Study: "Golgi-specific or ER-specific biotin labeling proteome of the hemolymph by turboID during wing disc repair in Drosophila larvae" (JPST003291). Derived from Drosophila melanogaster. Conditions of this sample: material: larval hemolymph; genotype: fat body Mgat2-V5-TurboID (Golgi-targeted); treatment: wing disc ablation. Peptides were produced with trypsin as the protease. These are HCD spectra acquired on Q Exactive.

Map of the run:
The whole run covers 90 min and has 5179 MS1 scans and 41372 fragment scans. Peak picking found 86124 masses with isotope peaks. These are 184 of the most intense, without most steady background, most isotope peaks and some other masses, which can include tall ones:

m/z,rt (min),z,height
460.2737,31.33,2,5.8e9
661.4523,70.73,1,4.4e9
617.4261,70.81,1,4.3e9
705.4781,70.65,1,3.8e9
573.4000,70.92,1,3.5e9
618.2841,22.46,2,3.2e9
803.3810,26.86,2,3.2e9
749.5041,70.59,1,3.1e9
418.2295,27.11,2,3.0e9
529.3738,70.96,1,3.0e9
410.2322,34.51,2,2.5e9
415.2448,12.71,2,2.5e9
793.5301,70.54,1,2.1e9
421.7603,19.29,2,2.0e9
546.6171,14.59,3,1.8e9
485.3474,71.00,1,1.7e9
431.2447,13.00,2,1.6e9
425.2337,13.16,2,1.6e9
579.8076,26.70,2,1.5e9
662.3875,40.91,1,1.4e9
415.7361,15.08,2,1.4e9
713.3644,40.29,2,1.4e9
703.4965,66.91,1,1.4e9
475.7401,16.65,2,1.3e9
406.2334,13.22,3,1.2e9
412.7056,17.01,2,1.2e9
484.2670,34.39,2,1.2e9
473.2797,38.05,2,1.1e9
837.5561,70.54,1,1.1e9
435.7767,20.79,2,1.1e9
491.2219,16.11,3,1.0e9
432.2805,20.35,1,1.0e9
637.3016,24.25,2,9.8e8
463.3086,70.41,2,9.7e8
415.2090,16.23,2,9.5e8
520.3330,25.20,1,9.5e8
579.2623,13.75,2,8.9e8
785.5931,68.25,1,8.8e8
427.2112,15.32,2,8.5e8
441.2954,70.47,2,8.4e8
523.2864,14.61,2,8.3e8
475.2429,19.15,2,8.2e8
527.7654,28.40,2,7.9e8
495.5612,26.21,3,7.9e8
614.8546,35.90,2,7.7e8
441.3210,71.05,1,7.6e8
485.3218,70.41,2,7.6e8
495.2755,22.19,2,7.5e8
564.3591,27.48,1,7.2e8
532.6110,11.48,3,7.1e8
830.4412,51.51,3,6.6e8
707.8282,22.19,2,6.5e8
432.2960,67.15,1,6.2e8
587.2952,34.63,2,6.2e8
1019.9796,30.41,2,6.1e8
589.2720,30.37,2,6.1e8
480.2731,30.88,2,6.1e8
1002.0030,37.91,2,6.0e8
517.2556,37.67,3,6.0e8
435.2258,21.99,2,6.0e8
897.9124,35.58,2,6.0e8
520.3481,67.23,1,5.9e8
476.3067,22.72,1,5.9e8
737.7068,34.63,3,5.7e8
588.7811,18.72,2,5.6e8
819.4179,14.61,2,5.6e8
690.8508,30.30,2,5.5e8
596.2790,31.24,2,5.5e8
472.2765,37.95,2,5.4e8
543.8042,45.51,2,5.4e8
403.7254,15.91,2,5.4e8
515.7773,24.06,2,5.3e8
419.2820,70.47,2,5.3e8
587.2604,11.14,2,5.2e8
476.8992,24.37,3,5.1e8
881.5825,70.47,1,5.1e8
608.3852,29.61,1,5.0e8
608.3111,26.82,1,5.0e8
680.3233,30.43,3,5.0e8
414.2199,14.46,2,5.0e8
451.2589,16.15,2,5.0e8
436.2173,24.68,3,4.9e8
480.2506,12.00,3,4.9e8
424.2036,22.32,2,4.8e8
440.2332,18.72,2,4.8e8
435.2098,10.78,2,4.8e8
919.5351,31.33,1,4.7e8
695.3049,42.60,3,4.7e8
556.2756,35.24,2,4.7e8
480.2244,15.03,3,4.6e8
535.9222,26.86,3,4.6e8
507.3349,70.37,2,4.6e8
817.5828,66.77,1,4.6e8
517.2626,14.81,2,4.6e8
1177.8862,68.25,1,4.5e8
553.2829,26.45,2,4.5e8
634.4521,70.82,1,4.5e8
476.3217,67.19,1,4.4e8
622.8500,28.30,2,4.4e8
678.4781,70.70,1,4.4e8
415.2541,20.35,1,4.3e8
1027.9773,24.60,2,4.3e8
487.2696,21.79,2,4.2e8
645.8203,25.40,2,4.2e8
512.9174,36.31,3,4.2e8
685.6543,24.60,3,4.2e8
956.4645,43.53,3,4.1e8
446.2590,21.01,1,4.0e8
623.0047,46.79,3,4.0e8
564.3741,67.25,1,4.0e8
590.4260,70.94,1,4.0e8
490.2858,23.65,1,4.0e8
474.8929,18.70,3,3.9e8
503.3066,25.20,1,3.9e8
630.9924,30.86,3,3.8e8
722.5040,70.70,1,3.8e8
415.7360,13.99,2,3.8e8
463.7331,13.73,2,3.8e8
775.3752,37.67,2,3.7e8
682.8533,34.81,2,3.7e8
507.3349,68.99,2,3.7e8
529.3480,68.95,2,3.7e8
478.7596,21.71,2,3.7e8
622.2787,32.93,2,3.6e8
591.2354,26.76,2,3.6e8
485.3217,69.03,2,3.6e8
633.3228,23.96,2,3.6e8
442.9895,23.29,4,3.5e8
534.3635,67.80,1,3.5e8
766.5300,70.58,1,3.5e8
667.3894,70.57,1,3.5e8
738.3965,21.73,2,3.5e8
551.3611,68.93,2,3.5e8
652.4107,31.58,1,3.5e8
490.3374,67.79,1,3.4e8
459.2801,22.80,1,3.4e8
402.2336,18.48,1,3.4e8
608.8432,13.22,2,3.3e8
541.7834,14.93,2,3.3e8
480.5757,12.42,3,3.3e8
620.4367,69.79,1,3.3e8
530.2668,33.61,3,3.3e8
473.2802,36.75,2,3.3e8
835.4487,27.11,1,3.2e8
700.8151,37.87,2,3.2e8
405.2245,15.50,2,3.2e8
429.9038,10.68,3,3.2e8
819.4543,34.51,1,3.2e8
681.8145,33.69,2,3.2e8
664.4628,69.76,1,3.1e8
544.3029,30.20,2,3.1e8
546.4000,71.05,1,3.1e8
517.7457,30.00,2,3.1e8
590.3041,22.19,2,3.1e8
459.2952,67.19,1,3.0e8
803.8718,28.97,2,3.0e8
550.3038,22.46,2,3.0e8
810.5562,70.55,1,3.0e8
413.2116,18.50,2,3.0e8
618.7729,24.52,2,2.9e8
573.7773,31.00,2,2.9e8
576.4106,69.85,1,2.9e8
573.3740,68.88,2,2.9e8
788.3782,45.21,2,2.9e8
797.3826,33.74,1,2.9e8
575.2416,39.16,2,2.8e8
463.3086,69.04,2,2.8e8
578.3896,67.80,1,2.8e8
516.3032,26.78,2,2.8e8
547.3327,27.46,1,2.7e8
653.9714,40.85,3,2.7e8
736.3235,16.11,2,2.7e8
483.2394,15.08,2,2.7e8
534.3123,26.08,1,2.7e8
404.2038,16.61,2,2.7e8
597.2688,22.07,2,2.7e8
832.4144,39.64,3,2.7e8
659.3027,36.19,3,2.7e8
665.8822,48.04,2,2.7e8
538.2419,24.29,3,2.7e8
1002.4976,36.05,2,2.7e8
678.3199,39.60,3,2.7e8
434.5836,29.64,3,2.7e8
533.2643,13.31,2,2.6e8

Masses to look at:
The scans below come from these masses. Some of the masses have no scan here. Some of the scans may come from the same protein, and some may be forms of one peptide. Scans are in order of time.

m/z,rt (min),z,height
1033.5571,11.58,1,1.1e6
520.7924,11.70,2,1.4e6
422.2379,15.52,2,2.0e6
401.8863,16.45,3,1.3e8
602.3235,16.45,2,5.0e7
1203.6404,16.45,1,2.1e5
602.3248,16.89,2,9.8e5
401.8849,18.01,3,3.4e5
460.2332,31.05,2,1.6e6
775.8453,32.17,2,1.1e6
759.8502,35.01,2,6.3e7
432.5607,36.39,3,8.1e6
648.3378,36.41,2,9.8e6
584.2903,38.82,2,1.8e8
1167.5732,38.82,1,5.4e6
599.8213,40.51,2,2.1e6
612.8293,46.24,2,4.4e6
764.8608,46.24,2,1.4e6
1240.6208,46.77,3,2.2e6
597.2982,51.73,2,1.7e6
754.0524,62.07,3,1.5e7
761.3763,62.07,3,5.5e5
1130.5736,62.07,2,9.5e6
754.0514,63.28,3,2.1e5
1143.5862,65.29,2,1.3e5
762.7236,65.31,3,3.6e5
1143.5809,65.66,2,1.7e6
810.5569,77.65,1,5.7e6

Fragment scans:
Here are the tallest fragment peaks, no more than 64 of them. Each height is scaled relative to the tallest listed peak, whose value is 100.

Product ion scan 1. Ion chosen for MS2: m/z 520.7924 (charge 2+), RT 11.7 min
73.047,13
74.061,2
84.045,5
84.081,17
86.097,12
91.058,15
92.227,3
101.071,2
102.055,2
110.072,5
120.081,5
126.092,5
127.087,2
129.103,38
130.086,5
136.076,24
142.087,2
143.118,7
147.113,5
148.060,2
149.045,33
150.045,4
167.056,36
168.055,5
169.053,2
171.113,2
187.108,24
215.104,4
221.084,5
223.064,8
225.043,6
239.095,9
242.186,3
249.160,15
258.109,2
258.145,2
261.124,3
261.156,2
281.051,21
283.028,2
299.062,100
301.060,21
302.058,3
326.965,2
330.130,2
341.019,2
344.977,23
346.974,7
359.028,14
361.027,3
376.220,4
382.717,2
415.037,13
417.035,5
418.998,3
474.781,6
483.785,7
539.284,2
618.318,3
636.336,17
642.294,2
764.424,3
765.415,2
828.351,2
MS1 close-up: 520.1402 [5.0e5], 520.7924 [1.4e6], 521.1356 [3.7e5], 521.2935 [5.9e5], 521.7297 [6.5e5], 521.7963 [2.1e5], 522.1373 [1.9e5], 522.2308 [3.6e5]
Marked peaks: 147.113 (y1); 376.220 (y3); 539.284 (y4); 636.336 (y5); 764.424 (y6); 382.717 (y6^2+); 129.103 (y1-18); 130.086 (y1-17); 258.145 (y2-17); 249.160 (a2); 74.061 (Imm-T); 84.045 (Imm-Q-17); 84.081 (Imm-K-17); 86.097 (Imm-L/I); 101.071 (Imm-Q); 136.076 (Imm-Y)
Potential peptides:
* YLKPYTQK | 0.85
* other | 0.15

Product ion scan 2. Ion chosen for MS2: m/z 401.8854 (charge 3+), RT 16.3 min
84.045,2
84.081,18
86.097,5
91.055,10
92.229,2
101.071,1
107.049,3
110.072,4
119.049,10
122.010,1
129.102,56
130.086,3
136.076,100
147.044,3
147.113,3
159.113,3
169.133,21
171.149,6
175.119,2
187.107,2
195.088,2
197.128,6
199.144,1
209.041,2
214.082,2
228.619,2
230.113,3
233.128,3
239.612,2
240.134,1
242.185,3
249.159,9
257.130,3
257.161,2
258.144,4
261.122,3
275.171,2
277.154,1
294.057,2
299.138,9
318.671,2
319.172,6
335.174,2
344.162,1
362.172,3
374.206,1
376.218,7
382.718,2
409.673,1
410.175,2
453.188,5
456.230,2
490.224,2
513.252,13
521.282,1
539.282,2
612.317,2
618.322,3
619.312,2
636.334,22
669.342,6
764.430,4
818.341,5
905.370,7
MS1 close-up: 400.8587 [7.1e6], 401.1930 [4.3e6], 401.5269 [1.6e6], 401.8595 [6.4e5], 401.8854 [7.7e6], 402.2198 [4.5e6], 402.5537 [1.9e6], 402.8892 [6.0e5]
Compared with scan 1, this peptide measures about 163.06 Da heavier. Shared peaks include that scan's y1, y3, y4, y5, y6 and y6^2+.
Marked peaks: 147.113 (y1); 275.171 (y2); 376.218 (y3); 539.282 (y4); 636.334 (y5); 318.671 (y5^2+); 764.430 (y6); 382.718 (y6^2+); 129.102 (y1-18); 130.086 (y1-17); 257.161 (y2-18); 258.144 (y2-17); 618.322 (y5-18); 619.312 (y5-17); 374.206 (y6-17^2+); 299.138 (a2); 230.113 (internal-TQ); 233.128 (internal-PY-28); 242.185 (internal-LK); 249.159 (internal-YL-28); 261.122 (internal-PY); 277.154 (internal-YL); 344.162 (internal-PYT-18); 362.172 (internal-PYT); 84.045 (Imm-Q-17); 84.081 (Imm-K-17); 86.097 (Imm-L/I); 101.071 (Imm-Q); 136.076 (Imm-Y)
Potential peptides:
* YYLKPYTQK | 0.99

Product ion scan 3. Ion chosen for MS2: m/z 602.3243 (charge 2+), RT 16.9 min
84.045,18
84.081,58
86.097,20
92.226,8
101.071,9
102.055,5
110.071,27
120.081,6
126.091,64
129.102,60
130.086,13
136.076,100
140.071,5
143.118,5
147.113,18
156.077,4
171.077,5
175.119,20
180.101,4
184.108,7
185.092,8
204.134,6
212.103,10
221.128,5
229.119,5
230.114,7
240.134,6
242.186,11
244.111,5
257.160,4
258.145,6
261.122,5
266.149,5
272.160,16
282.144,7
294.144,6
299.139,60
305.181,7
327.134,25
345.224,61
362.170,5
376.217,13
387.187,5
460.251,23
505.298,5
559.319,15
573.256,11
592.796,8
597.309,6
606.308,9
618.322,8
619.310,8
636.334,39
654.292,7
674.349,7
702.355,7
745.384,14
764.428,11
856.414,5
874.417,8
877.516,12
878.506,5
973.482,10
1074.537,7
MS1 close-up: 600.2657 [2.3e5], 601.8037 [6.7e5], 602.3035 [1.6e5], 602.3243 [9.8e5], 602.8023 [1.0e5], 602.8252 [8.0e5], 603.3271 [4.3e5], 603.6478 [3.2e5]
The same neutral mass as scan 2, in a different charge state. The peaks in common include that scan's y1, y3, y5 and y6.
Marked peaks: 147.113 (y1); 376.217 (y3); 636.334 (y5); 764.428 (y6); 877.516 (y7); 327.134 (b2); 129.102 (y1-18); 130.086 (y1-17); 257.160 (y2-18); 258.145 (y2-17); 618.322 (y5-18); 619.310 (y5-17); 299.139 (a2); 362.170 (internal-PYT); 84.045 (Imm-Q-17); 84.081 (Imm-K-17); 86.097 (Imm-L/I); 101.071 (Imm-Q); 136.076 (Imm-Y)
Potential peptides:
* YYLKPYTQK | 0.99

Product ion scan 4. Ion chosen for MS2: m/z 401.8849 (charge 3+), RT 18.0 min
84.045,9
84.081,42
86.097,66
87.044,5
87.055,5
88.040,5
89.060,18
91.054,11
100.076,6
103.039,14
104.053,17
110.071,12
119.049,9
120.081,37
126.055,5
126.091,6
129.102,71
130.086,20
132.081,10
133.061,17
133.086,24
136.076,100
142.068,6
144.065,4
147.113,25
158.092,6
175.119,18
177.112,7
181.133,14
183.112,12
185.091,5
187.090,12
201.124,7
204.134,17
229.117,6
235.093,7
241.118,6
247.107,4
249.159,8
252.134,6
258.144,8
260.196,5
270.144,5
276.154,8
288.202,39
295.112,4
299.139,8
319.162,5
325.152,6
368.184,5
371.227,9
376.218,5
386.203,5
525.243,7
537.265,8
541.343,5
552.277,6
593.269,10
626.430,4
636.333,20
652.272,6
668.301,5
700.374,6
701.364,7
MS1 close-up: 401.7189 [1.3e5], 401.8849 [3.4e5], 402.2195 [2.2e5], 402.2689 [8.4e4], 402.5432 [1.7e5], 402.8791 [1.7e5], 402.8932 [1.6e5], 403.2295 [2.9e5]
The same neutral mass as scan 3, at another charge. The peaks in common include scan 3's y1, y3 and y5.
Marked peaks: 147.113 (y1); 376.218 (y3); 270.144 (y4^2+); 636.333 (y5); 129.102 (y1-18); 130.086 (y1-17); 258.144 (y2-17); 299.139 (a2); 84.045 (Imm-Q-17); 84.081 (Imm-K-17); 86.097 (Imm-L/I); 136.076 (Imm-Y)
Potential peptides:
* YYLKPYTQK | 0.99

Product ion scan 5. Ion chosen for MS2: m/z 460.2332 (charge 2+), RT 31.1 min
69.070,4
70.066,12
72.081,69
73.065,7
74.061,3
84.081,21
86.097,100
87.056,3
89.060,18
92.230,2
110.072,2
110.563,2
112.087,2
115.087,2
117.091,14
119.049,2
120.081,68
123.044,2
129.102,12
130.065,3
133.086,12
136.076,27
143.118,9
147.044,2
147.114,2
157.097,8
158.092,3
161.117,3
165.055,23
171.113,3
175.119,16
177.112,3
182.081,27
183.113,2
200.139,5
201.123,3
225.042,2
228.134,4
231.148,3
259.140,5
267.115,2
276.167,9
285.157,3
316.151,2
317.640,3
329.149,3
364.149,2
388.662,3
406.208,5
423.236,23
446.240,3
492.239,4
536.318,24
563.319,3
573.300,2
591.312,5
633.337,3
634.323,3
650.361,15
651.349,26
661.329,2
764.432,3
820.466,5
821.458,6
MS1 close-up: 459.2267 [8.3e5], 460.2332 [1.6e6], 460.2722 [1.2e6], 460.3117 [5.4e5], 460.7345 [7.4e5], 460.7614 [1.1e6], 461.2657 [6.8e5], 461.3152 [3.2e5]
Marked peaks: 182.081 (y1); 329.149 (y2); 276.167 (b2); 492.239 (b4); 591.312 (b5); 573.300 (b5-18); 563.319 (a5); 316.151 (internal-TDV); 364.149 (internal-FTD); 72.081 (Imm-V); 74.061 (Imm-T); 84.081 (Imm-K-17); 120.081 (Imm-F); 136.076 (Imm-Y)
Potential peptides:
* KFTDVFY | 0.60
* other | 0.40

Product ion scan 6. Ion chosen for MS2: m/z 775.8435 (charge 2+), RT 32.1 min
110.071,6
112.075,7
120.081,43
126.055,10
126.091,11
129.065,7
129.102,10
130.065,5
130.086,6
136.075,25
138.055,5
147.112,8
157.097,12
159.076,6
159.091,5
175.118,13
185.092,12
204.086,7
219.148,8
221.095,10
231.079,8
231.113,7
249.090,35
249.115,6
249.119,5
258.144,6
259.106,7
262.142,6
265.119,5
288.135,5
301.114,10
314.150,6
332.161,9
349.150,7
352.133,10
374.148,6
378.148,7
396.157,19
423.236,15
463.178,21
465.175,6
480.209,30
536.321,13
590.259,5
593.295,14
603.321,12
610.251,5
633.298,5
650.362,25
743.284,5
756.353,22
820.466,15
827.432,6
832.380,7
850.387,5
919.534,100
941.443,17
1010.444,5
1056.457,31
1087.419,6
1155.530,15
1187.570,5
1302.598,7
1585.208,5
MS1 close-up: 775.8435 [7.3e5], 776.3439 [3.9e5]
Marked peaks: 147.112 (y1); 262.142 (y2); 480.209 (y3); 593.295 (y4); 756.353 (y5); 941.443 (y7); 1056.457 (y8); 1155.530 (y9); 1302.598 (y10); 249.090 (b2); 396.157 (b3); 610.251 (b5); 129.102 (y1-18); 130.086 (y1-17); 463.178 (y3-17); 185.092 (b2-64); 231.079 (b2-18); 332.161 (b3-64); 378.148 (b3-18); 221.095 (a2); 301.114 (internal-DGQ); 349.150 (internal-GQY); 120.081 (Imm-F); 136.075 (Imm-Y); 159.091 (Imm-W)
Potential peptides:
* M[Oxidation]TFVDGQYIW[Dioxidation]DK | 0.90

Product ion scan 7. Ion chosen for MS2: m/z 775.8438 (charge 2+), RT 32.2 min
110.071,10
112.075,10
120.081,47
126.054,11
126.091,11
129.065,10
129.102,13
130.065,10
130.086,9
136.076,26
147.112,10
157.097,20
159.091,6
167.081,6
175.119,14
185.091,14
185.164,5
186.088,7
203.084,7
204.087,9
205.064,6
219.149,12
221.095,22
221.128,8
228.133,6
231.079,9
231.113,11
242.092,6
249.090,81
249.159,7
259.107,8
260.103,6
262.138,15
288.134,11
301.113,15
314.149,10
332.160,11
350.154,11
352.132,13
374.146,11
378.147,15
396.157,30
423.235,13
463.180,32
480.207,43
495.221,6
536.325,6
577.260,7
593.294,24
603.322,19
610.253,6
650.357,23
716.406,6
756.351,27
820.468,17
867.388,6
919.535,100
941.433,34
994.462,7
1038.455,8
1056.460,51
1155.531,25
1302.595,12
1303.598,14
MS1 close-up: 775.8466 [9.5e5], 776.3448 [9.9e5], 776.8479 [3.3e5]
Same precursor as scan 6 and at about the same time. The peaks in common include scan 6's y2, y3, y4, y5, y7, y8, y9 and y10.
Marked peaks: 147.112 (y1); 262.138 (y2); 480.207 (y3); 593.294 (y4); 756.351 (y5); 941.433 (y7); 1056.460 (y8); 1155.531 (y9); 1302.595 (y10); 249.090 (b2); 396.157 (b3); 495.221 (b4); 610.253 (b5); 129.102 (y1-18); 130.086 (y1-17); 463.180 (y3-17); 867.388 (y6-17); 1038.455 (y8-18); 185.091 (b2-64); 231.079 (b2-18); 332.160 (b3-64); 378.147 (b3-18); 221.095 (a2); 186.088 (internal-GQ); 301.113 (internal-DGQ); 120.081 (Imm-F); 136.076 (Imm-Y); 159.091 (Imm-W); 1303.598 (y10 isotope)
Potential peptides:
* M[Oxidation]TFVDGQYIW[Dioxidation]DK | 0.90

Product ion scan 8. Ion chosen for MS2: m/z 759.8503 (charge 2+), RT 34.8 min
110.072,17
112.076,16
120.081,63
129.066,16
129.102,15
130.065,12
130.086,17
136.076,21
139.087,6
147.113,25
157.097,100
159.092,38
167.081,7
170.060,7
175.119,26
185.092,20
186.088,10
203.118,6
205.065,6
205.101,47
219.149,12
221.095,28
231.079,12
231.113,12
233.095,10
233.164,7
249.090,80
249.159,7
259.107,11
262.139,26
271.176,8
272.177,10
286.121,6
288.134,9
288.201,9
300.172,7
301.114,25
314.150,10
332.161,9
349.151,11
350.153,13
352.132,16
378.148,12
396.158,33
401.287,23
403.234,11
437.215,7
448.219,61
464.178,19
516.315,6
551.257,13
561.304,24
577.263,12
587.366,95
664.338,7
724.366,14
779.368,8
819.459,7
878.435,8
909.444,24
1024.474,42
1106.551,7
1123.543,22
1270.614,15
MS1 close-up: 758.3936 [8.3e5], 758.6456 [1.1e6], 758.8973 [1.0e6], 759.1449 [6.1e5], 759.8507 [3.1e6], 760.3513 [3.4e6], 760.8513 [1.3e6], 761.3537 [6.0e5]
Relative to scan 6, this peptide measures about 31.99 Da lighter. Recurring here: that scan's b2, b3, y1 and y2. Moved by the same mass: scan 6's y3 to 448.219, y4 to 561.304, y5 to 724.366, y7 to 909.444, y8 to 1024.474.
Marked peaks: 147.113 (y1); 262.139 (y2); 448.219 (y3); 561.304 (y4); 724.366 (y5); 909.444 (y7); 1024.474 (y8); 1123.543 (y9); 1270.614 (y10); 249.090 (b2); 396.158 (b3); 129.102 (y1-18); 130.086 (y1-17); 185.092 (b2-64); 231.079 (b2-18); 332.161 (b3-64); 378.148 (b3-18); 221.095 (a2); 186.088 (internal-GQ); 272.177 (internal-IW-28); 300.172 (internal-IW); 301.114 (internal-DGQ); 349.151 (internal-GQY); 464.178 (internal-DGQY); 120.081 (Imm-F); 136.076 (Imm-Y); 159.092 (Imm-W)
Potential peptides:
* M[Oxidation]TFVDGQYIWDK | 0.99

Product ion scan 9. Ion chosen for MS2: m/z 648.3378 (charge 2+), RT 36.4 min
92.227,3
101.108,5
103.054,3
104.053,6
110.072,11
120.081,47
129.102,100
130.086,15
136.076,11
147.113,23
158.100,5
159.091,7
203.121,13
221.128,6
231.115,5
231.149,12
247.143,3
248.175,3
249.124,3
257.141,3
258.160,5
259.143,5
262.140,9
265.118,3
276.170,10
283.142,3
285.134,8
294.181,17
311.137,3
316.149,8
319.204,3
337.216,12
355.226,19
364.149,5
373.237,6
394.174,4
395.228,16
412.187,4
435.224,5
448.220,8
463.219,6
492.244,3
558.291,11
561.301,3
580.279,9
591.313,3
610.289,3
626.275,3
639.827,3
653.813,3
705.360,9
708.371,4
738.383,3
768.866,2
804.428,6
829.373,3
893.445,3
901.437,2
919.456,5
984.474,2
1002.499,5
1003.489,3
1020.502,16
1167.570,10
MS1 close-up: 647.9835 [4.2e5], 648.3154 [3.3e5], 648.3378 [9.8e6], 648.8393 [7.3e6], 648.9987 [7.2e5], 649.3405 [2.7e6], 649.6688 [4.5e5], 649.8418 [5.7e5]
Marked peaks: 147.113 (y1); 294.181 (y2); 395.228 (y3); 558.291 (y4); 705.360 (y5); 804.428 (y6); 919.456 (y7); 1020.502 (y8); 1167.570 (y9); 276.170 (b2); 492.244 (b4); 591.313 (b5); 738.383 (b6); 901.437 (b7); 1002.499 (b8); 129.102 (y1-18); 130.086 (y1-17); 258.160 (b2-18); 259.143 (b2-17); 984.474 (b8-18); 101.108 (a1); 248.175 (a2); 639.827 (precursor-17^2+); 221.128 (internal-FT-28); 247.143 (internal-VF); 249.124 (internal-FT); 265.118 (internal-YT); 283.142 (internal-FY-28); 311.137 (internal-FY); 316.149 (internal-TDV); 364.149 (internal-FTD); 394.174 (internal-FYT-18); 412.187 (internal-FYT); 463.219 (internal-FTDV); 120.081 (Imm-F); 136.076 (Imm-Y)
Potential peptides:
* KFTDVFYTFK | 0.99

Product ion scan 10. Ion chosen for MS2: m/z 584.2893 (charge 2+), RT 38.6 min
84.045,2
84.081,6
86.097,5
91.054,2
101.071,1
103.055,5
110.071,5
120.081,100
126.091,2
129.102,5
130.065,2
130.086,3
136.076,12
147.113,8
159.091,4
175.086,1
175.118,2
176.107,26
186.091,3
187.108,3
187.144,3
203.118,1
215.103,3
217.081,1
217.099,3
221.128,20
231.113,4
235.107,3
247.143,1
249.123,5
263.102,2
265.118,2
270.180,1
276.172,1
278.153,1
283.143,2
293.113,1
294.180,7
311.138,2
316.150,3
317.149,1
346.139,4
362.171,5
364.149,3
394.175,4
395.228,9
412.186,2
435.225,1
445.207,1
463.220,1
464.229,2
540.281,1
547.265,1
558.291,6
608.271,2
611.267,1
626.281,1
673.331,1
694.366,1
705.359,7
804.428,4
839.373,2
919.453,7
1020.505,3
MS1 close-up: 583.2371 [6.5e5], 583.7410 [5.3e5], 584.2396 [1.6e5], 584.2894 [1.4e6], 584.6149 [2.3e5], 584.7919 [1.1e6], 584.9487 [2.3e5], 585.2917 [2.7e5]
Against scan 9, this peptide measures about 128.10 Da lighter. Recurring here: that scan's y1, y2, y3, y4, y5, y6, y7 and y8. Moved by the same mass: scan 9's b4 to 364.149 (b3 here), b5 to 463.220 (b4 here).
Marked peaks: 147.113 (y1); 294.180 (y2); 395.228 (y3); 558.291 (y4); 705.359 (y5); 804.428 (y6); 919.453 (y7); 1020.505 (y8); 249.123 (b2); 364.149 (b3); 463.220 (b4); 129.102 (y1-18); 130.086 (y1-17); 276.172 (y2-18); 540.281 (y4-18); 231.113 (b2-18); 346.139 (b3-18); 445.207 (b4-18); 221.128 (a2); 435.225 (a4); 187.108 (internal-DV-28); 215.103 (internal-DV); 217.081 (internal-TD); 247.143 (internal-VF); 265.118 (internal-YT); 283.143 (internal-FY-28); 311.138 (internal-FY); 316.150 (internal-TDV); 362.171 (internal-DVF); 394.175 (internal-FYT-18); 412.186 (internal-FYT); 84.081 (Imm-K-17); 120.081 (Imm-F); 136.076 (Imm-Y)
Potential peptides:
* FTDVFYTFK | 0.99

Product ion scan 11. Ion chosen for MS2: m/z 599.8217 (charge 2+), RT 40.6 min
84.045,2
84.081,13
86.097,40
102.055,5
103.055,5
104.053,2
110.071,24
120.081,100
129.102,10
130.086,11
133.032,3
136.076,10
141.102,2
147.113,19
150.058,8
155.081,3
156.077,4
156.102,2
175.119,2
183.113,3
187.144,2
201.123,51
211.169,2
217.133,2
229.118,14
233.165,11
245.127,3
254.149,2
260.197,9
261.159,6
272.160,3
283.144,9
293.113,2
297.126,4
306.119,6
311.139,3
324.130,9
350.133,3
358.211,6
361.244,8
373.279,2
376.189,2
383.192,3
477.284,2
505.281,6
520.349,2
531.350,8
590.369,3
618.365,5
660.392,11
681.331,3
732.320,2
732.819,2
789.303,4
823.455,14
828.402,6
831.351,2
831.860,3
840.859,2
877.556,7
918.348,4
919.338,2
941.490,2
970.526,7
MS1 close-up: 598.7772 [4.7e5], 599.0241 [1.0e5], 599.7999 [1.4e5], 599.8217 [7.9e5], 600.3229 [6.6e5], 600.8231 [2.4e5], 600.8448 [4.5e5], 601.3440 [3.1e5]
Marked peaks: 147.113 (y1); 260.197 (y2); 361.244 (y3); 531.350 (y5); 660.392 (y6); 823.455 (y7); 970.526 (y8); 229.118 (b2); 376.189 (b3); 129.102 (y1-18); 130.086 (y1-17); 201.123 (a2); 233.165 (internal-LF-28); 254.149 (internal-GIT-18); 261.159 (internal-LF); 272.160 (internal-GIT); 283.144 (internal-FY-28); 293.113 (internal-YE); 311.139 (internal-FY); 350.133 (internal-YEG); 84.045 (Imm-E-18); 84.081 (Imm-K-17); 86.097 (Imm-L/I); 102.055 (Imm-E); 120.081 (Imm-F); 136.076 (Imm-Y)
Potential peptides:
* DLFYEGITIK | 0.99

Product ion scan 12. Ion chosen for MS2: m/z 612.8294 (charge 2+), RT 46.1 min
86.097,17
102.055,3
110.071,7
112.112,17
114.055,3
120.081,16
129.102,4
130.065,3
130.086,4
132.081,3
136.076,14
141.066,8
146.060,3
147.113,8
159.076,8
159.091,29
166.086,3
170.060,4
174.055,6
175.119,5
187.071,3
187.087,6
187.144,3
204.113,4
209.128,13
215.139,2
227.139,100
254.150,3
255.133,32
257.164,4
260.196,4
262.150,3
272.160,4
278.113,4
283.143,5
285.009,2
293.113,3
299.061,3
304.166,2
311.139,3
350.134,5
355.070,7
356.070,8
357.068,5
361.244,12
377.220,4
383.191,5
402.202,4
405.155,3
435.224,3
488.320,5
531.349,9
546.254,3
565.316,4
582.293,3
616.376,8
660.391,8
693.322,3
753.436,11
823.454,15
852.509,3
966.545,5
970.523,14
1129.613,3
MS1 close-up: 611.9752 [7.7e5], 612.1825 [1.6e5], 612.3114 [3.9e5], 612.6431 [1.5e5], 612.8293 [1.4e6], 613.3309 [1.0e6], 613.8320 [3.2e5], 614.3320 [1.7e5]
Against scan 11, this peptide measures about 26.02 Da heavier. Shared peaks include scan 11's y1, y2, y3, y5, y6, y7 and y8. Moved by the same mass: that scan's b2 to 255.133, b3 to 402.202.
Marked peaks: 147.113 (y1); 260.196 (y2); 361.244 (y3); 531.349 (y5); 660.391 (y6); 823.454 (y7); 970.523 (y8); 255.133 (b2); 402.202 (b3); 129.102 (y1-18); 130.086 (y1-17); 114.055 (a1); 227.139 (a2); 159.076 (internal-EG-28); 187.071 (internal-EG); 187.144 (internal-IT-28); 215.139 (internal-IT); 254.150 (internal-GIT-18); 272.160 (internal-GIT); 283.143 (internal-FY-28); 293.113 (internal-YE); 311.139 (internal-FY); 350.134 (internal-YEG); 86.097 (Imm-L/I); 102.055 (Imm-E); 120.081 (Imm-F); 136.076 (Imm-Y)
Potential peptides:
* [Delta:H(2)C(2)]-DLFYEGITIK | 0.85
* other | 0.15

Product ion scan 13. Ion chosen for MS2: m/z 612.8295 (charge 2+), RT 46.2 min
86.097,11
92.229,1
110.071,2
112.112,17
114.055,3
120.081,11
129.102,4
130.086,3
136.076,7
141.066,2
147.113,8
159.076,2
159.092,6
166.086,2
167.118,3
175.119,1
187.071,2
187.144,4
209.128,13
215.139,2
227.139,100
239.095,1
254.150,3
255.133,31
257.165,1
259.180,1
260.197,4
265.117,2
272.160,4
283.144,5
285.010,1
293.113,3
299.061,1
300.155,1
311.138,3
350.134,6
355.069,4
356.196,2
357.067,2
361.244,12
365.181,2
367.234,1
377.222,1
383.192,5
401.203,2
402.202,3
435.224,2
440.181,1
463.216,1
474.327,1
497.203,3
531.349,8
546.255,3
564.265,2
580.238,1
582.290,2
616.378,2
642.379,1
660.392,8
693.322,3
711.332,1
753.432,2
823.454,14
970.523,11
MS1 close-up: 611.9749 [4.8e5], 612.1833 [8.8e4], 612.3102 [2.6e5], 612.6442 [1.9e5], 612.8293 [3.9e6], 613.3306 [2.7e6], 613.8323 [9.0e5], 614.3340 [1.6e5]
The same precursor as scan 12 and at about the same time. Recurring here: scan 12's b3, y1, y2, y3, y5, y6, y7 and y8.
Marked peaks: 147.113 (y1); 260.197 (y2); 361.244 (y3); 474.327 (y4); 531.349 (y5); 660.392 (y6); 823.454 (y7); 970.523 (y8); 255.133 (b2); 402.202 (b3); 129.102 (y1-18); 130.086 (y1-17); 642.379 (y6-18); 114.055 (a1); 227.139 (a2); 159.076 (internal-EG-28); 187.071 (internal-EG); 187.144 (internal-IT-28); 215.139 (internal-IT); 254.150 (internal-GIT-18); 265.117 (internal-YE-28); 272.160 (internal-GIT); 283.144 (internal-FY-28); 293.113 (internal-YE); 300.155 (internal-EGI); 311.138 (internal-FY); 350.134 (internal-YEG); 401.203 (internal-EGIT); 440.181 (internal-FYE); 463.216 (internal-YEGI); 497.203 (internal-FYEG); 86.097 (Imm-L/I); 120.081 (Imm-F); 136.076 (Imm-Y)
Potential peptides:
* [Delta:H(2)C(2)]-DLFYEGITIK | 0.85
* other | 0.15

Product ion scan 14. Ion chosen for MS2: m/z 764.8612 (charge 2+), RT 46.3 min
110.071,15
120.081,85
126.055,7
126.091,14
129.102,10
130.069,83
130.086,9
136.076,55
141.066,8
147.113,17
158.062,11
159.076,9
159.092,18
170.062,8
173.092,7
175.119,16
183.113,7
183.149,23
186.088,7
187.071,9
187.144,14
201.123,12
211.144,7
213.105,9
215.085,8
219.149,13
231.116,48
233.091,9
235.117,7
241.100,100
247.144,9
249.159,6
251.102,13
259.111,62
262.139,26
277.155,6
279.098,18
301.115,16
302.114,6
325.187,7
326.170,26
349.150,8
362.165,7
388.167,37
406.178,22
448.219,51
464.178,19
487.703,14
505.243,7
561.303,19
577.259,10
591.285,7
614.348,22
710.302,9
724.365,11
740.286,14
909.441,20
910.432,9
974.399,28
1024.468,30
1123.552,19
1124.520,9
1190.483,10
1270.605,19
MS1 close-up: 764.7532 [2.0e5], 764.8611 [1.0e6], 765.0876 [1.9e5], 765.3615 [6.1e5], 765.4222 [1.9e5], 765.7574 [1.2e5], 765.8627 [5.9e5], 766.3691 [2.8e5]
Compared with scan 8, this peptide measures about 10.02 Da heavier. The peaks in common include that scan's y2, y3, y4, y5, y7, y8, y9 and y10. Moved by the same mass: scan 8's b2 to 259.111, b3 to 406.178.
Marked peaks: 147.113 (y1); 262.139 (y2); 448.219 (y3); 561.303 (y4); 724.365 (y5); 909.441 (y7); 1024.468 (y8); 1123.552 (y9); 1270.605 (y10); 158.062 (b1); 259.111 (b2); 406.178 (b3); 505.243 (b4); 129.102 (y1-18); 130.086 (y1-17); 241.100 (b2-18); 388.167 (b3-18); 130.069 (a1); 231.116 (a2); 186.088 (internal-GQ); 219.149 (internal-FV-28); 247.144 (internal-FV); 249.159 (internal-YI-28); 277.155 (internal-YI); 301.115 (internal-DGQ); 302.114 (internal-WD); 349.150 (internal-GQY); 464.178 (internal-DGQY); 120.081 (Imm-F); 136.076 (Imm-Y); 159.092 (Imm-W)
Potential peptides:
* [Delta:H(2)C(2)]-MTFVDGQYIWDK | 0.85
* other | 0.15

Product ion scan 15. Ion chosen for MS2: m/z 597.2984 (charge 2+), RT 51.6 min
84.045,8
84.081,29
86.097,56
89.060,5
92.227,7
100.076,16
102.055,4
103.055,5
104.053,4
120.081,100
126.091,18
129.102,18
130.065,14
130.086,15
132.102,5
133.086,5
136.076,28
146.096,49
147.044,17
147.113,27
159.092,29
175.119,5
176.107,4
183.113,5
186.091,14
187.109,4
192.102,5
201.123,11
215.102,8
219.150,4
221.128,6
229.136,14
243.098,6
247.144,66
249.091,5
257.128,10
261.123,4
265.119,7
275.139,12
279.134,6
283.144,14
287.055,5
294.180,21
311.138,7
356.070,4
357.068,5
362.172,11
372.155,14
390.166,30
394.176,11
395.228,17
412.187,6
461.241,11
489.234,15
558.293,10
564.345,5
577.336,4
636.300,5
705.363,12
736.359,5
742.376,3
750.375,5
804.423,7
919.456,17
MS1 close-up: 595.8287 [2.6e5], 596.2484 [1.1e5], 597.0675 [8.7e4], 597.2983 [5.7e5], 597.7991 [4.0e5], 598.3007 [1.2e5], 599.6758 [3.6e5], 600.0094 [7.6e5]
Relative to scan 10, the neutral mass is about 26.02 Da heavier. Shared peaks include that scan's y1, y2, y3, y4, y5, y6 and y7. Shifted by that mass: scan 10's b2 to 275.139, b3 to 390.166, b4 to 489.234.
Marked peaks: 147.113 (y1); 294.180 (y2); 395.228 (y3); 558.293 (y4); 705.363 (y5); 804.423 (y6); 919.456 (y7); 275.139 (b2); 390.166 (b3); 489.234 (b4); 636.300 (b5); 129.102 (y1-18); 130.086 (y1-17); 257.128 (b2-18); 372.155 (b3-18); 146.096 (a1); 247.144 (a2); 362.172 (a3); 461.241 (a4); 187.109 (internal-DV-28); 215.102 (internal-DV); 265.119 (internal-YT); 283.144 (internal-FY-28); 311.138 (internal-FY); 394.176 (internal-FYT-18); 412.187 (internal-FYT); 84.081 (Imm-K-17); 120.081 (Imm-F); 136.076 (Imm-Y)
Potential peptides:
* [Delta:H(2)C(2)]-FTDVFYTFK | 0.90

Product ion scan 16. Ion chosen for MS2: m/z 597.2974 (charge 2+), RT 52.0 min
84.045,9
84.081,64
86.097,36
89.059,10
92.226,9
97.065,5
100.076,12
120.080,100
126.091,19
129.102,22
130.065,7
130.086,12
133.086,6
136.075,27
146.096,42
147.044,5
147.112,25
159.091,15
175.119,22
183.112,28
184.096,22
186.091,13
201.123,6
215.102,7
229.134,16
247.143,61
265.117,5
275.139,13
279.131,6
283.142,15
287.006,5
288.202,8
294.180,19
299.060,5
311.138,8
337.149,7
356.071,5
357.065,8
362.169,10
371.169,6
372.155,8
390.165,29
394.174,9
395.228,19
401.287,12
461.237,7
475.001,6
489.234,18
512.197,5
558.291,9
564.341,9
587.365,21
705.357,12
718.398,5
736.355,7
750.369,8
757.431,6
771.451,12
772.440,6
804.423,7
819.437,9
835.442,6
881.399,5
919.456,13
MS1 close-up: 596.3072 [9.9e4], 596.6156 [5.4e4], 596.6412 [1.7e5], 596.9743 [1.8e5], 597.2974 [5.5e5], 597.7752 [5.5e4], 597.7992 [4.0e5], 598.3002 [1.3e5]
The same precursor as scan 15 and at about the same time. Shared peaks include that scan's b4, y1, y2, y3, y4, y5, y6 and y7.
Marked peaks: 147.112 (y1); 294.180 (y2); 395.228 (y3); 558.291 (y4); 705.357 (y5); 804.423 (y6); 919.456 (y7); 275.139 (b2); 390.165 (b3); 489.234 (b4); 129.102 (y1-18); 130.086 (y1-17); 372.155 (b3-18); 146.096 (a1); 247.143 (a2); 362.169 (a3); 461.237 (a4); 215.102 (internal-DV); 265.117 (internal-YT); 283.142 (internal-FY-28); 311.138 (internal-FY); 84.081 (Imm-K-17); 120.080 (Imm-F); 136.075 (Imm-Y)
Potential peptides:
* [Delta:H(2)C(2)]-FTDVFYTFK | 0.85
* other | 0.15

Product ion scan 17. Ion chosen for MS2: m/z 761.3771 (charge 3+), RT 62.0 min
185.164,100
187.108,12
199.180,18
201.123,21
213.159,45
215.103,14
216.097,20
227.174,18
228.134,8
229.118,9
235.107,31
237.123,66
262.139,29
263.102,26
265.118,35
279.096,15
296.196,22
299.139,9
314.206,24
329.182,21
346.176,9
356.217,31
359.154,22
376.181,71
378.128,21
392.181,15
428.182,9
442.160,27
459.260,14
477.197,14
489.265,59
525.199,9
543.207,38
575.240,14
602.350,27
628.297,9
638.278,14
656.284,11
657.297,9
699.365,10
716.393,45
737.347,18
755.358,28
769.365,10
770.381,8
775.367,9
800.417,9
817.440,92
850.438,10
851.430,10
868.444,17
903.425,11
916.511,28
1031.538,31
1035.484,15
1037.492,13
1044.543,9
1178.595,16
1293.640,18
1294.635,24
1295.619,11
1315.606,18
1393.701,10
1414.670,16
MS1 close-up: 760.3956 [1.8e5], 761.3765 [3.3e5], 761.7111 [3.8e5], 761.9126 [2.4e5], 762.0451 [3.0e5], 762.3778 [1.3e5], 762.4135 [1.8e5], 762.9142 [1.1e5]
Marked peaks: none made
Potential peptides: no reliable match

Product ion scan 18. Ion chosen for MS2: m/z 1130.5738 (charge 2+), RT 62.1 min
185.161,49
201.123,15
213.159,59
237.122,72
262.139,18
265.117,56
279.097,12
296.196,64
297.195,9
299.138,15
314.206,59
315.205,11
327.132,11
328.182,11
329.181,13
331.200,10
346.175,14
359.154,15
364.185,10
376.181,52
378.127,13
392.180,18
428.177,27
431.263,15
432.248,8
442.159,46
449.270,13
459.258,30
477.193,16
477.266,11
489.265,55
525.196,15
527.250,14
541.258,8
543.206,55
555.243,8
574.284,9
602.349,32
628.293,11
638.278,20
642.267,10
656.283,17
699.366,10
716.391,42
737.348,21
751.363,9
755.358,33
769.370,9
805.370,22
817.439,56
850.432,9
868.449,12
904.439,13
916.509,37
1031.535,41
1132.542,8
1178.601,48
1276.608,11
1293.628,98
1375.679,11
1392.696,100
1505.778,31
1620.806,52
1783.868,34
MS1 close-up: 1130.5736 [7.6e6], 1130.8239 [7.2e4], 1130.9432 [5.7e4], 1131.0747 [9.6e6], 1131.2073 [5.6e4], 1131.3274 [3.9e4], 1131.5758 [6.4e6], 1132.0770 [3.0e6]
Marked peaks: 262.139 (y2); 376.181 (y3); 489.265 (y4); 602.349 (y5); 716.391 (y6); 817.439 (y7); 916.509 (y8); 1031.535 (y9); 1178.601 (y10); 1293.628 (y11); 1392.696 (y12); 1505.778 (y13); 1620.806 (y14); 1783.868 (y15); 213.159 (b2); 314.206 (b3); 477.266 (b4); 755.358 (b6); 868.449 (b7); 359.154 (y3-17); 699.366 (y6-17); 1276.608 (y11-17); 1375.679 (y12-17); 296.196 (b3-18); 459.258 (b4-18); 737.348 (b6-18); 850.432 (b7-18); 201.123 (internal-VT); 237.122 (internal-TY-28); 265.117 (internal-TY); 279.097 (internal-YD); 299.138 (internal-YY-28); 327.132 (internal-YY); 329.181 (internal-TNL); 346.175 (internal-VTY-18); 364.185 (internal-VTY); 378.127 (internal-DFD); 392.180 (internal-YDI); 428.177 (internal-TYY); 442.159 (internal-YYD); 477.193 (internal-VDFD); 527.250 (internal-VTYY); 543.206 (internal-TYYD); 555.243 (internal-YYDI)
Potential peptides:
* LVTYYDIVDFDVTNLLNDK | 0.99

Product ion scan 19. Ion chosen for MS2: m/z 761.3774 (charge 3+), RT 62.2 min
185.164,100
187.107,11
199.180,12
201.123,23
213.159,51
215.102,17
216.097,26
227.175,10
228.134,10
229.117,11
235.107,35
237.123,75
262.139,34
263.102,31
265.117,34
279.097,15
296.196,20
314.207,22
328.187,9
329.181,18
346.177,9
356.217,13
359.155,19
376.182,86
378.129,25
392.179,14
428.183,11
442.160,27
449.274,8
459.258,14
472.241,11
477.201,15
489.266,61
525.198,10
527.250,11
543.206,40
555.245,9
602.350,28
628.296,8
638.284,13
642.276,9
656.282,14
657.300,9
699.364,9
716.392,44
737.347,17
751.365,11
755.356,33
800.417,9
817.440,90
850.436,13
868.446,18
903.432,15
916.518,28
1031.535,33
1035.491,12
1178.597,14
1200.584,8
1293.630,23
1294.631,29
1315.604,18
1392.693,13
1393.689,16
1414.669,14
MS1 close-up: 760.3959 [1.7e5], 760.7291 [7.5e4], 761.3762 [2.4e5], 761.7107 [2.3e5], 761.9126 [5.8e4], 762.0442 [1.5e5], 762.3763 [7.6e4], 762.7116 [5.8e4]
Against scan 18, the neutral mass is about 21.98 Da heavier. Recurring here: that scan's y2, y3, y4, y5, y6, y7, y9 and y10. Moved by the same mass: scan 18's y11 to 1315.604, y12 to 1414.669.
Marked peaks: 262.139 (y2); 376.182 (y3); 489.266 (y4); 602.350 (y5); 716.392 (y6); 817.440 (y7); 1031.535 (y9); 1178.597 (y10); 1315.604 (y11); 1414.669 (y12); 903.432 (y15^2+); 1035.491 (y17^2+); 213.159 (b2); 314.207 (b3); 755.356 (b6); 868.446 (b7); 359.155 (y3-17); 472.241 (y4-17); 699.364 (y6-17); 800.417 (y7-17); 296.196 (b3-18); 459.258 (b4-18); 737.347 (b6-18); 850.436 (b7-18); 185.164 (a2); 187.107 (internal-DV-28); 199.180 (internal-LL-28); 201.123 (internal-VT); 215.102 (internal-DV); 216.097 (internal-TN); 227.175 (internal-LL); 228.134 (internal-NL); 229.117 (internal-DI); 235.107 (internal-FD-28); 237.123 (internal-TY-28); 263.102 (internal-FD); 265.117 (internal-TY); 279.097 (internal-YD); 328.187 (internal-DIV); 329.181 (internal-TNL); 392.179 (internal-YDI); 428.183 (internal-TYY); 442.160 (internal-YYD); 527.250 (internal-VTYY); 543.206 (internal-TYYD); 555.245 (internal-YYDI)
Potential peptides:
* LVTYYDIVDFDVTNLLNDK, carrying a sodium ion in place of a proton (+21.982 Da) at an undetermined site | 0.90

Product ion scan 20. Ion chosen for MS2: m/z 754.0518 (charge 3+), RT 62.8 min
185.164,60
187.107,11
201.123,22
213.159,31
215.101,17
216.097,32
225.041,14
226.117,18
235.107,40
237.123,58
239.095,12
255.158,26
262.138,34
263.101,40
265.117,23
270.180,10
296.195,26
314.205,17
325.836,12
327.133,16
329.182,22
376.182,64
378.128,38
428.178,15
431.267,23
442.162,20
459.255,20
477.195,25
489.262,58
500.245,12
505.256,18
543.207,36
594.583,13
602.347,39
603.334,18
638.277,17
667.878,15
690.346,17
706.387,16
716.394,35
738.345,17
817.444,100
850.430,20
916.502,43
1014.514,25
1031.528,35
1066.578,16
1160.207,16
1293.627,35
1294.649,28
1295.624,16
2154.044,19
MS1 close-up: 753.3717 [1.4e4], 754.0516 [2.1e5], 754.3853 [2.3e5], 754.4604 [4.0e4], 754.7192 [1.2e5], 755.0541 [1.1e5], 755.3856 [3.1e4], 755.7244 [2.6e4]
Same neutral mass as scan 18, at another charge. Recurring here: that scan's y3, y4, y5, y6, y7, y8, y9 and y11.
Marked peaks: 262.138 (y2); 376.182 (y3); 489.262 (y4); 602.347 (y5); 716.394 (y6); 817.444 (y7); 916.502 (y8); 1031.528 (y9); 1293.627 (y11); 213.159 (b2); 314.205 (b3); 1014.514 (y9-17); 296.195 (b3-18); 459.255 (b4-18); 850.430 (b7-18); 185.164 (a2); 187.107 (internal-VD-28); 201.123 (internal-VT); 215.101 (internal-VD); 216.097 (internal-TN); 235.107 (internal-DF-28); 237.123 (internal-TY-28); 263.101 (internal-DF); 265.117 (internal-TY); 327.133 (internal-YY); 329.182 (internal-TNL); 378.128 (internal-DFD); 428.178 (internal-TYY); 442.162 (internal-YYD); 477.195 (internal-VDFD); 543.207 (internal-TYYD)
Potential peptides:
* LVTYYDIVDFDVTNLLNDK | 0.99

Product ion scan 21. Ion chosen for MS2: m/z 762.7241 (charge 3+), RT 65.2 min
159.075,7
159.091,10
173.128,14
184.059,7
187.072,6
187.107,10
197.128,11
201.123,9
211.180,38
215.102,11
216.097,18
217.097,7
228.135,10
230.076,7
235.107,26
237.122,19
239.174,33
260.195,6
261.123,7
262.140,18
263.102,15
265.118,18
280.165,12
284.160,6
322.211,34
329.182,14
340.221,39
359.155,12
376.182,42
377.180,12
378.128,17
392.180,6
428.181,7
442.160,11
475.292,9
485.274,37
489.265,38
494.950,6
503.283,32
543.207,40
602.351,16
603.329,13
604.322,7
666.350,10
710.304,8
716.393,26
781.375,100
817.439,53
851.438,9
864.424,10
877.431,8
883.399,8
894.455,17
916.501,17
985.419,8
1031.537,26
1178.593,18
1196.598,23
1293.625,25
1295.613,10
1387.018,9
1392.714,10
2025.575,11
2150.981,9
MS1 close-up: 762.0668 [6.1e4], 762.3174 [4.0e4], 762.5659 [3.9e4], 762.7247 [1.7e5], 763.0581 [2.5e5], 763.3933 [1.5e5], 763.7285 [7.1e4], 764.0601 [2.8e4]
Relative to scan 20, this peptide measures about 26.02 Da heavier. Recurring here: scan 20's y3, y4, y5, y6, y7, y8, y9 and y11. Moved by the same mass: scan 20's b2 to 239.174, b3 to 340.221.
Marked peaks: 262.140 (y2); 376.182 (y3); 489.265 (y4); 602.351 (y5); 716.393 (y6); 817.439 (y7); 916.501 (y8); 1031.537 (y9); 1178.593 (y10); 1293.625 (y11); 1392.714 (y12); 239.174 (b2); 340.221 (b3); 503.283 (b4); 666.350 (b5); 781.375 (b6); 894.455 (b7); 359.155 (y3-17); 322.211 (b3-18); 485.274 (b4-18); 211.180 (a2); 475.292 (a4); 173.128 (internal-VT-28); 187.107 (internal-VD-28); 201.123 (internal-VT); 215.102 (internal-VD); 216.097 (internal-TN); 228.135 (internal-NL); 230.076 (internal-ND); 235.107 (internal-DF-28); 237.122 (internal-TY-28); 263.102 (internal-DF); 265.118 (internal-TY); 329.182 (internal-TNL); 378.128 (internal-DFD); 392.180 (internal-YDI); 428.181 (internal-TYY); 442.160 (internal-YYD); 543.207 (internal-TYYD)
Potential peptides:
* [Delta:H(2)C(2)]-LVTYYDIVDFDVTNLLNDK | 0.90

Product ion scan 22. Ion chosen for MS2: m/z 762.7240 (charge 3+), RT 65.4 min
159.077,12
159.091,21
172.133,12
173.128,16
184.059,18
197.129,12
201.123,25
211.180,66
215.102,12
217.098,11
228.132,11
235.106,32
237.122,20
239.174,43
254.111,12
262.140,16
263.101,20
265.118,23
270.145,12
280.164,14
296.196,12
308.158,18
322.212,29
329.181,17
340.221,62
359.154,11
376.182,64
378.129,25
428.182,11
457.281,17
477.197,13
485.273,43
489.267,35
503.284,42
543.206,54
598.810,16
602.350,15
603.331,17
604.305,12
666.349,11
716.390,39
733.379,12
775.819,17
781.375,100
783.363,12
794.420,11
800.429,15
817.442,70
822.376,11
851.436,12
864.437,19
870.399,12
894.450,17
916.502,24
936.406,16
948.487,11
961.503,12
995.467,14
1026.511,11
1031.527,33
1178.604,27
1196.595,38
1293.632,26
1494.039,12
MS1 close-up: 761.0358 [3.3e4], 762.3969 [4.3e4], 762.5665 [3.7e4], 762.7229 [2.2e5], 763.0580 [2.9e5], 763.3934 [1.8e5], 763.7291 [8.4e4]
Same precursor as scan 21 and at about the same time. The peaks in common include scan 21's y4, y5, y6, y7, y8, y9, y10 and y11.
Marked peaks: 262.140 (y2); 376.182 (y3); 489.267 (y4); 602.350 (y5); 716.390 (y6); 817.442 (y7); 916.502 (y8); 1031.527 (y9); 1178.604 (y10); 1293.632 (y11); 239.174 (b2); 340.221 (b3); 503.284 (b4); 666.349 (b5); 781.375 (b6); 894.450 (b7); 359.154 (y3-17); 322.212 (b3-18); 485.273 (b4-18); 211.180 (a2); 173.128 (internal-VT-28); 201.123 (internal-VT); 215.102 (internal-VD); 228.132 (internal-NL); 235.106 (internal-DF-28); 237.122 (internal-TY-28); 263.101 (internal-DF); 265.118 (internal-TY); 329.181 (internal-TNL); 378.129 (internal-DFD); 428.182 (internal-TYY); 477.197 (internal-VDFD); 543.206 (internal-TYYD)
Potential peptides:
* [Delta:H(2)C(2)]-LVTYYDIVDFDVTNLLNDK | 0.90

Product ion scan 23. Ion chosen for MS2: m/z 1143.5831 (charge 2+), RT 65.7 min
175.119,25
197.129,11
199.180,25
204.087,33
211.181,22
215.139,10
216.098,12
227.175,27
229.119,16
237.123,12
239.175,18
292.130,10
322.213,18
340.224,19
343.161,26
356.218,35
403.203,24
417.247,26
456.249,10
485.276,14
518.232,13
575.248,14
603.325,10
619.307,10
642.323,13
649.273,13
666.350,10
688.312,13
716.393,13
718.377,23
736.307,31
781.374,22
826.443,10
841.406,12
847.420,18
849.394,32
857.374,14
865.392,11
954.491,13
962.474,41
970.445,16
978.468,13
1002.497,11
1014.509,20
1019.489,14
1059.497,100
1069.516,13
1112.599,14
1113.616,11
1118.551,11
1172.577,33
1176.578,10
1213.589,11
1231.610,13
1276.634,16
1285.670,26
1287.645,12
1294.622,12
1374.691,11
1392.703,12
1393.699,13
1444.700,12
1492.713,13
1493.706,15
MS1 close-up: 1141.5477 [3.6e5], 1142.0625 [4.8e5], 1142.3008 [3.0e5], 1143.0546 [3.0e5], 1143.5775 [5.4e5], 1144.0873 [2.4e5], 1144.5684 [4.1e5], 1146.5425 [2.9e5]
Marked peaks: 716.393 (y6); 1392.703 (y12); 239.175 (b2); 340.224 (b3); 666.350 (b5); 781.374 (b6); 1014.509 (y9-17); 1374.691 (y12-18); 322.213 (b3-18); 485.276 (b4-18); 211.181 (a2); 1393.699 (y12 isotope)
Potential peptides:
* [Delta:H(2)C(2)]-LVTYYDIVDFDVTNLLNDK | 0.40
* other | 0.60

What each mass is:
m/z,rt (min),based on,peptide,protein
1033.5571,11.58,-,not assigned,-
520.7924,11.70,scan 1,YLKPYTQK,Lsp1gamma
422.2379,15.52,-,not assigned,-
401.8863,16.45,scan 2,YYLKPYTQK,Lsp1gamma
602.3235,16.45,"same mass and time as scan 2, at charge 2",YYLKPYTQK,Lsp1gamma
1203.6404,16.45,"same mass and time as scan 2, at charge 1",YYLKPYTQK,Lsp1gamma
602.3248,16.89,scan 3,YYLKPYTQK,Lsp1gamma
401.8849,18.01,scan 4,YYLKPYTQK,Lsp1gamma
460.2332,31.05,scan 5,KFTDVFY (uncertain),"Lsp1gamma, if the peptide is right"
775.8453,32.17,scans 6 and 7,M[Oxidation]TFVDGQYIW[Dioxidation]DK,Lsp1gamma
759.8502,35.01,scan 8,M[Oxidation]TFVDGQYIWDK,Lsp1gamma
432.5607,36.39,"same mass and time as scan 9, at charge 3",KFTDVFYTFK,Lsp1gamma
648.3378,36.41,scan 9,KFTDVFYTFK,Lsp1gamma
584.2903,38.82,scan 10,FTDVFYTFK,Lsp1gamma
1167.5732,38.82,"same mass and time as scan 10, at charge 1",FTDVFYTFK,Lsp1gamma
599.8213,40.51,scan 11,DLFYEGITIK,Lsp1gamma
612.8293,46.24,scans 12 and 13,[Delta:H(2)C(2)]-DLFYEGITIK,Lsp1gamma
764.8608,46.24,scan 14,[Delta:H(2)C(2)]-MTFVDGQYIWDK,Lsp1gamma
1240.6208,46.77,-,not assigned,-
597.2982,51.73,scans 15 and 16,[Delta:H(2)C(2)]-FTDVFYTFK,Lsp1gamma
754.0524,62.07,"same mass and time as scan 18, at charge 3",LVTYYDIVDFDVTNLLNDK,Lsp1gamma
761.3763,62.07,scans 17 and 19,LVTYYDIVDFDVTNLLNDK with a sodium ion in place of a proton (+21.982 Da) (unlocalised),Lsp1gamma
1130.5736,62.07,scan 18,LVTYYDIVDFDVTNLLNDK,Lsp1gamma
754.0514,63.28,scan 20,LVTYYDIVDFDVTNLLNDK,Lsp1gamma
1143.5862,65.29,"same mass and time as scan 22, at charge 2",[Delta:H(2)C(2)]-LVTYYDIVDFDVTNLLNDK,Lsp1gamma
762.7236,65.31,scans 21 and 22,[Delta:H(2)C(2)]-LVTYYDIVDFDVTNLLNDK,Lsp1gamma
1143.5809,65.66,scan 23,[Delta:H(2)C(2)]-LVTYYDIVDFDVTNLLNDK (only a guess),"Lsp1gamma, if the peptide is right"
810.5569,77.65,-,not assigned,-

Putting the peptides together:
- Scans 1, 2, 3, 4, 6, 7, 8, 9, 10, 11, 12, 13, 14, 15, 16, 18, 19, 20, 21 and 22: 7 peptides of Larval serum protein 1 gamma chain (Lsp1gamma, P11997). These scans cover residues 485-513 and 520-550 of its 772 residues. Scans 5 and 23 may belong here too.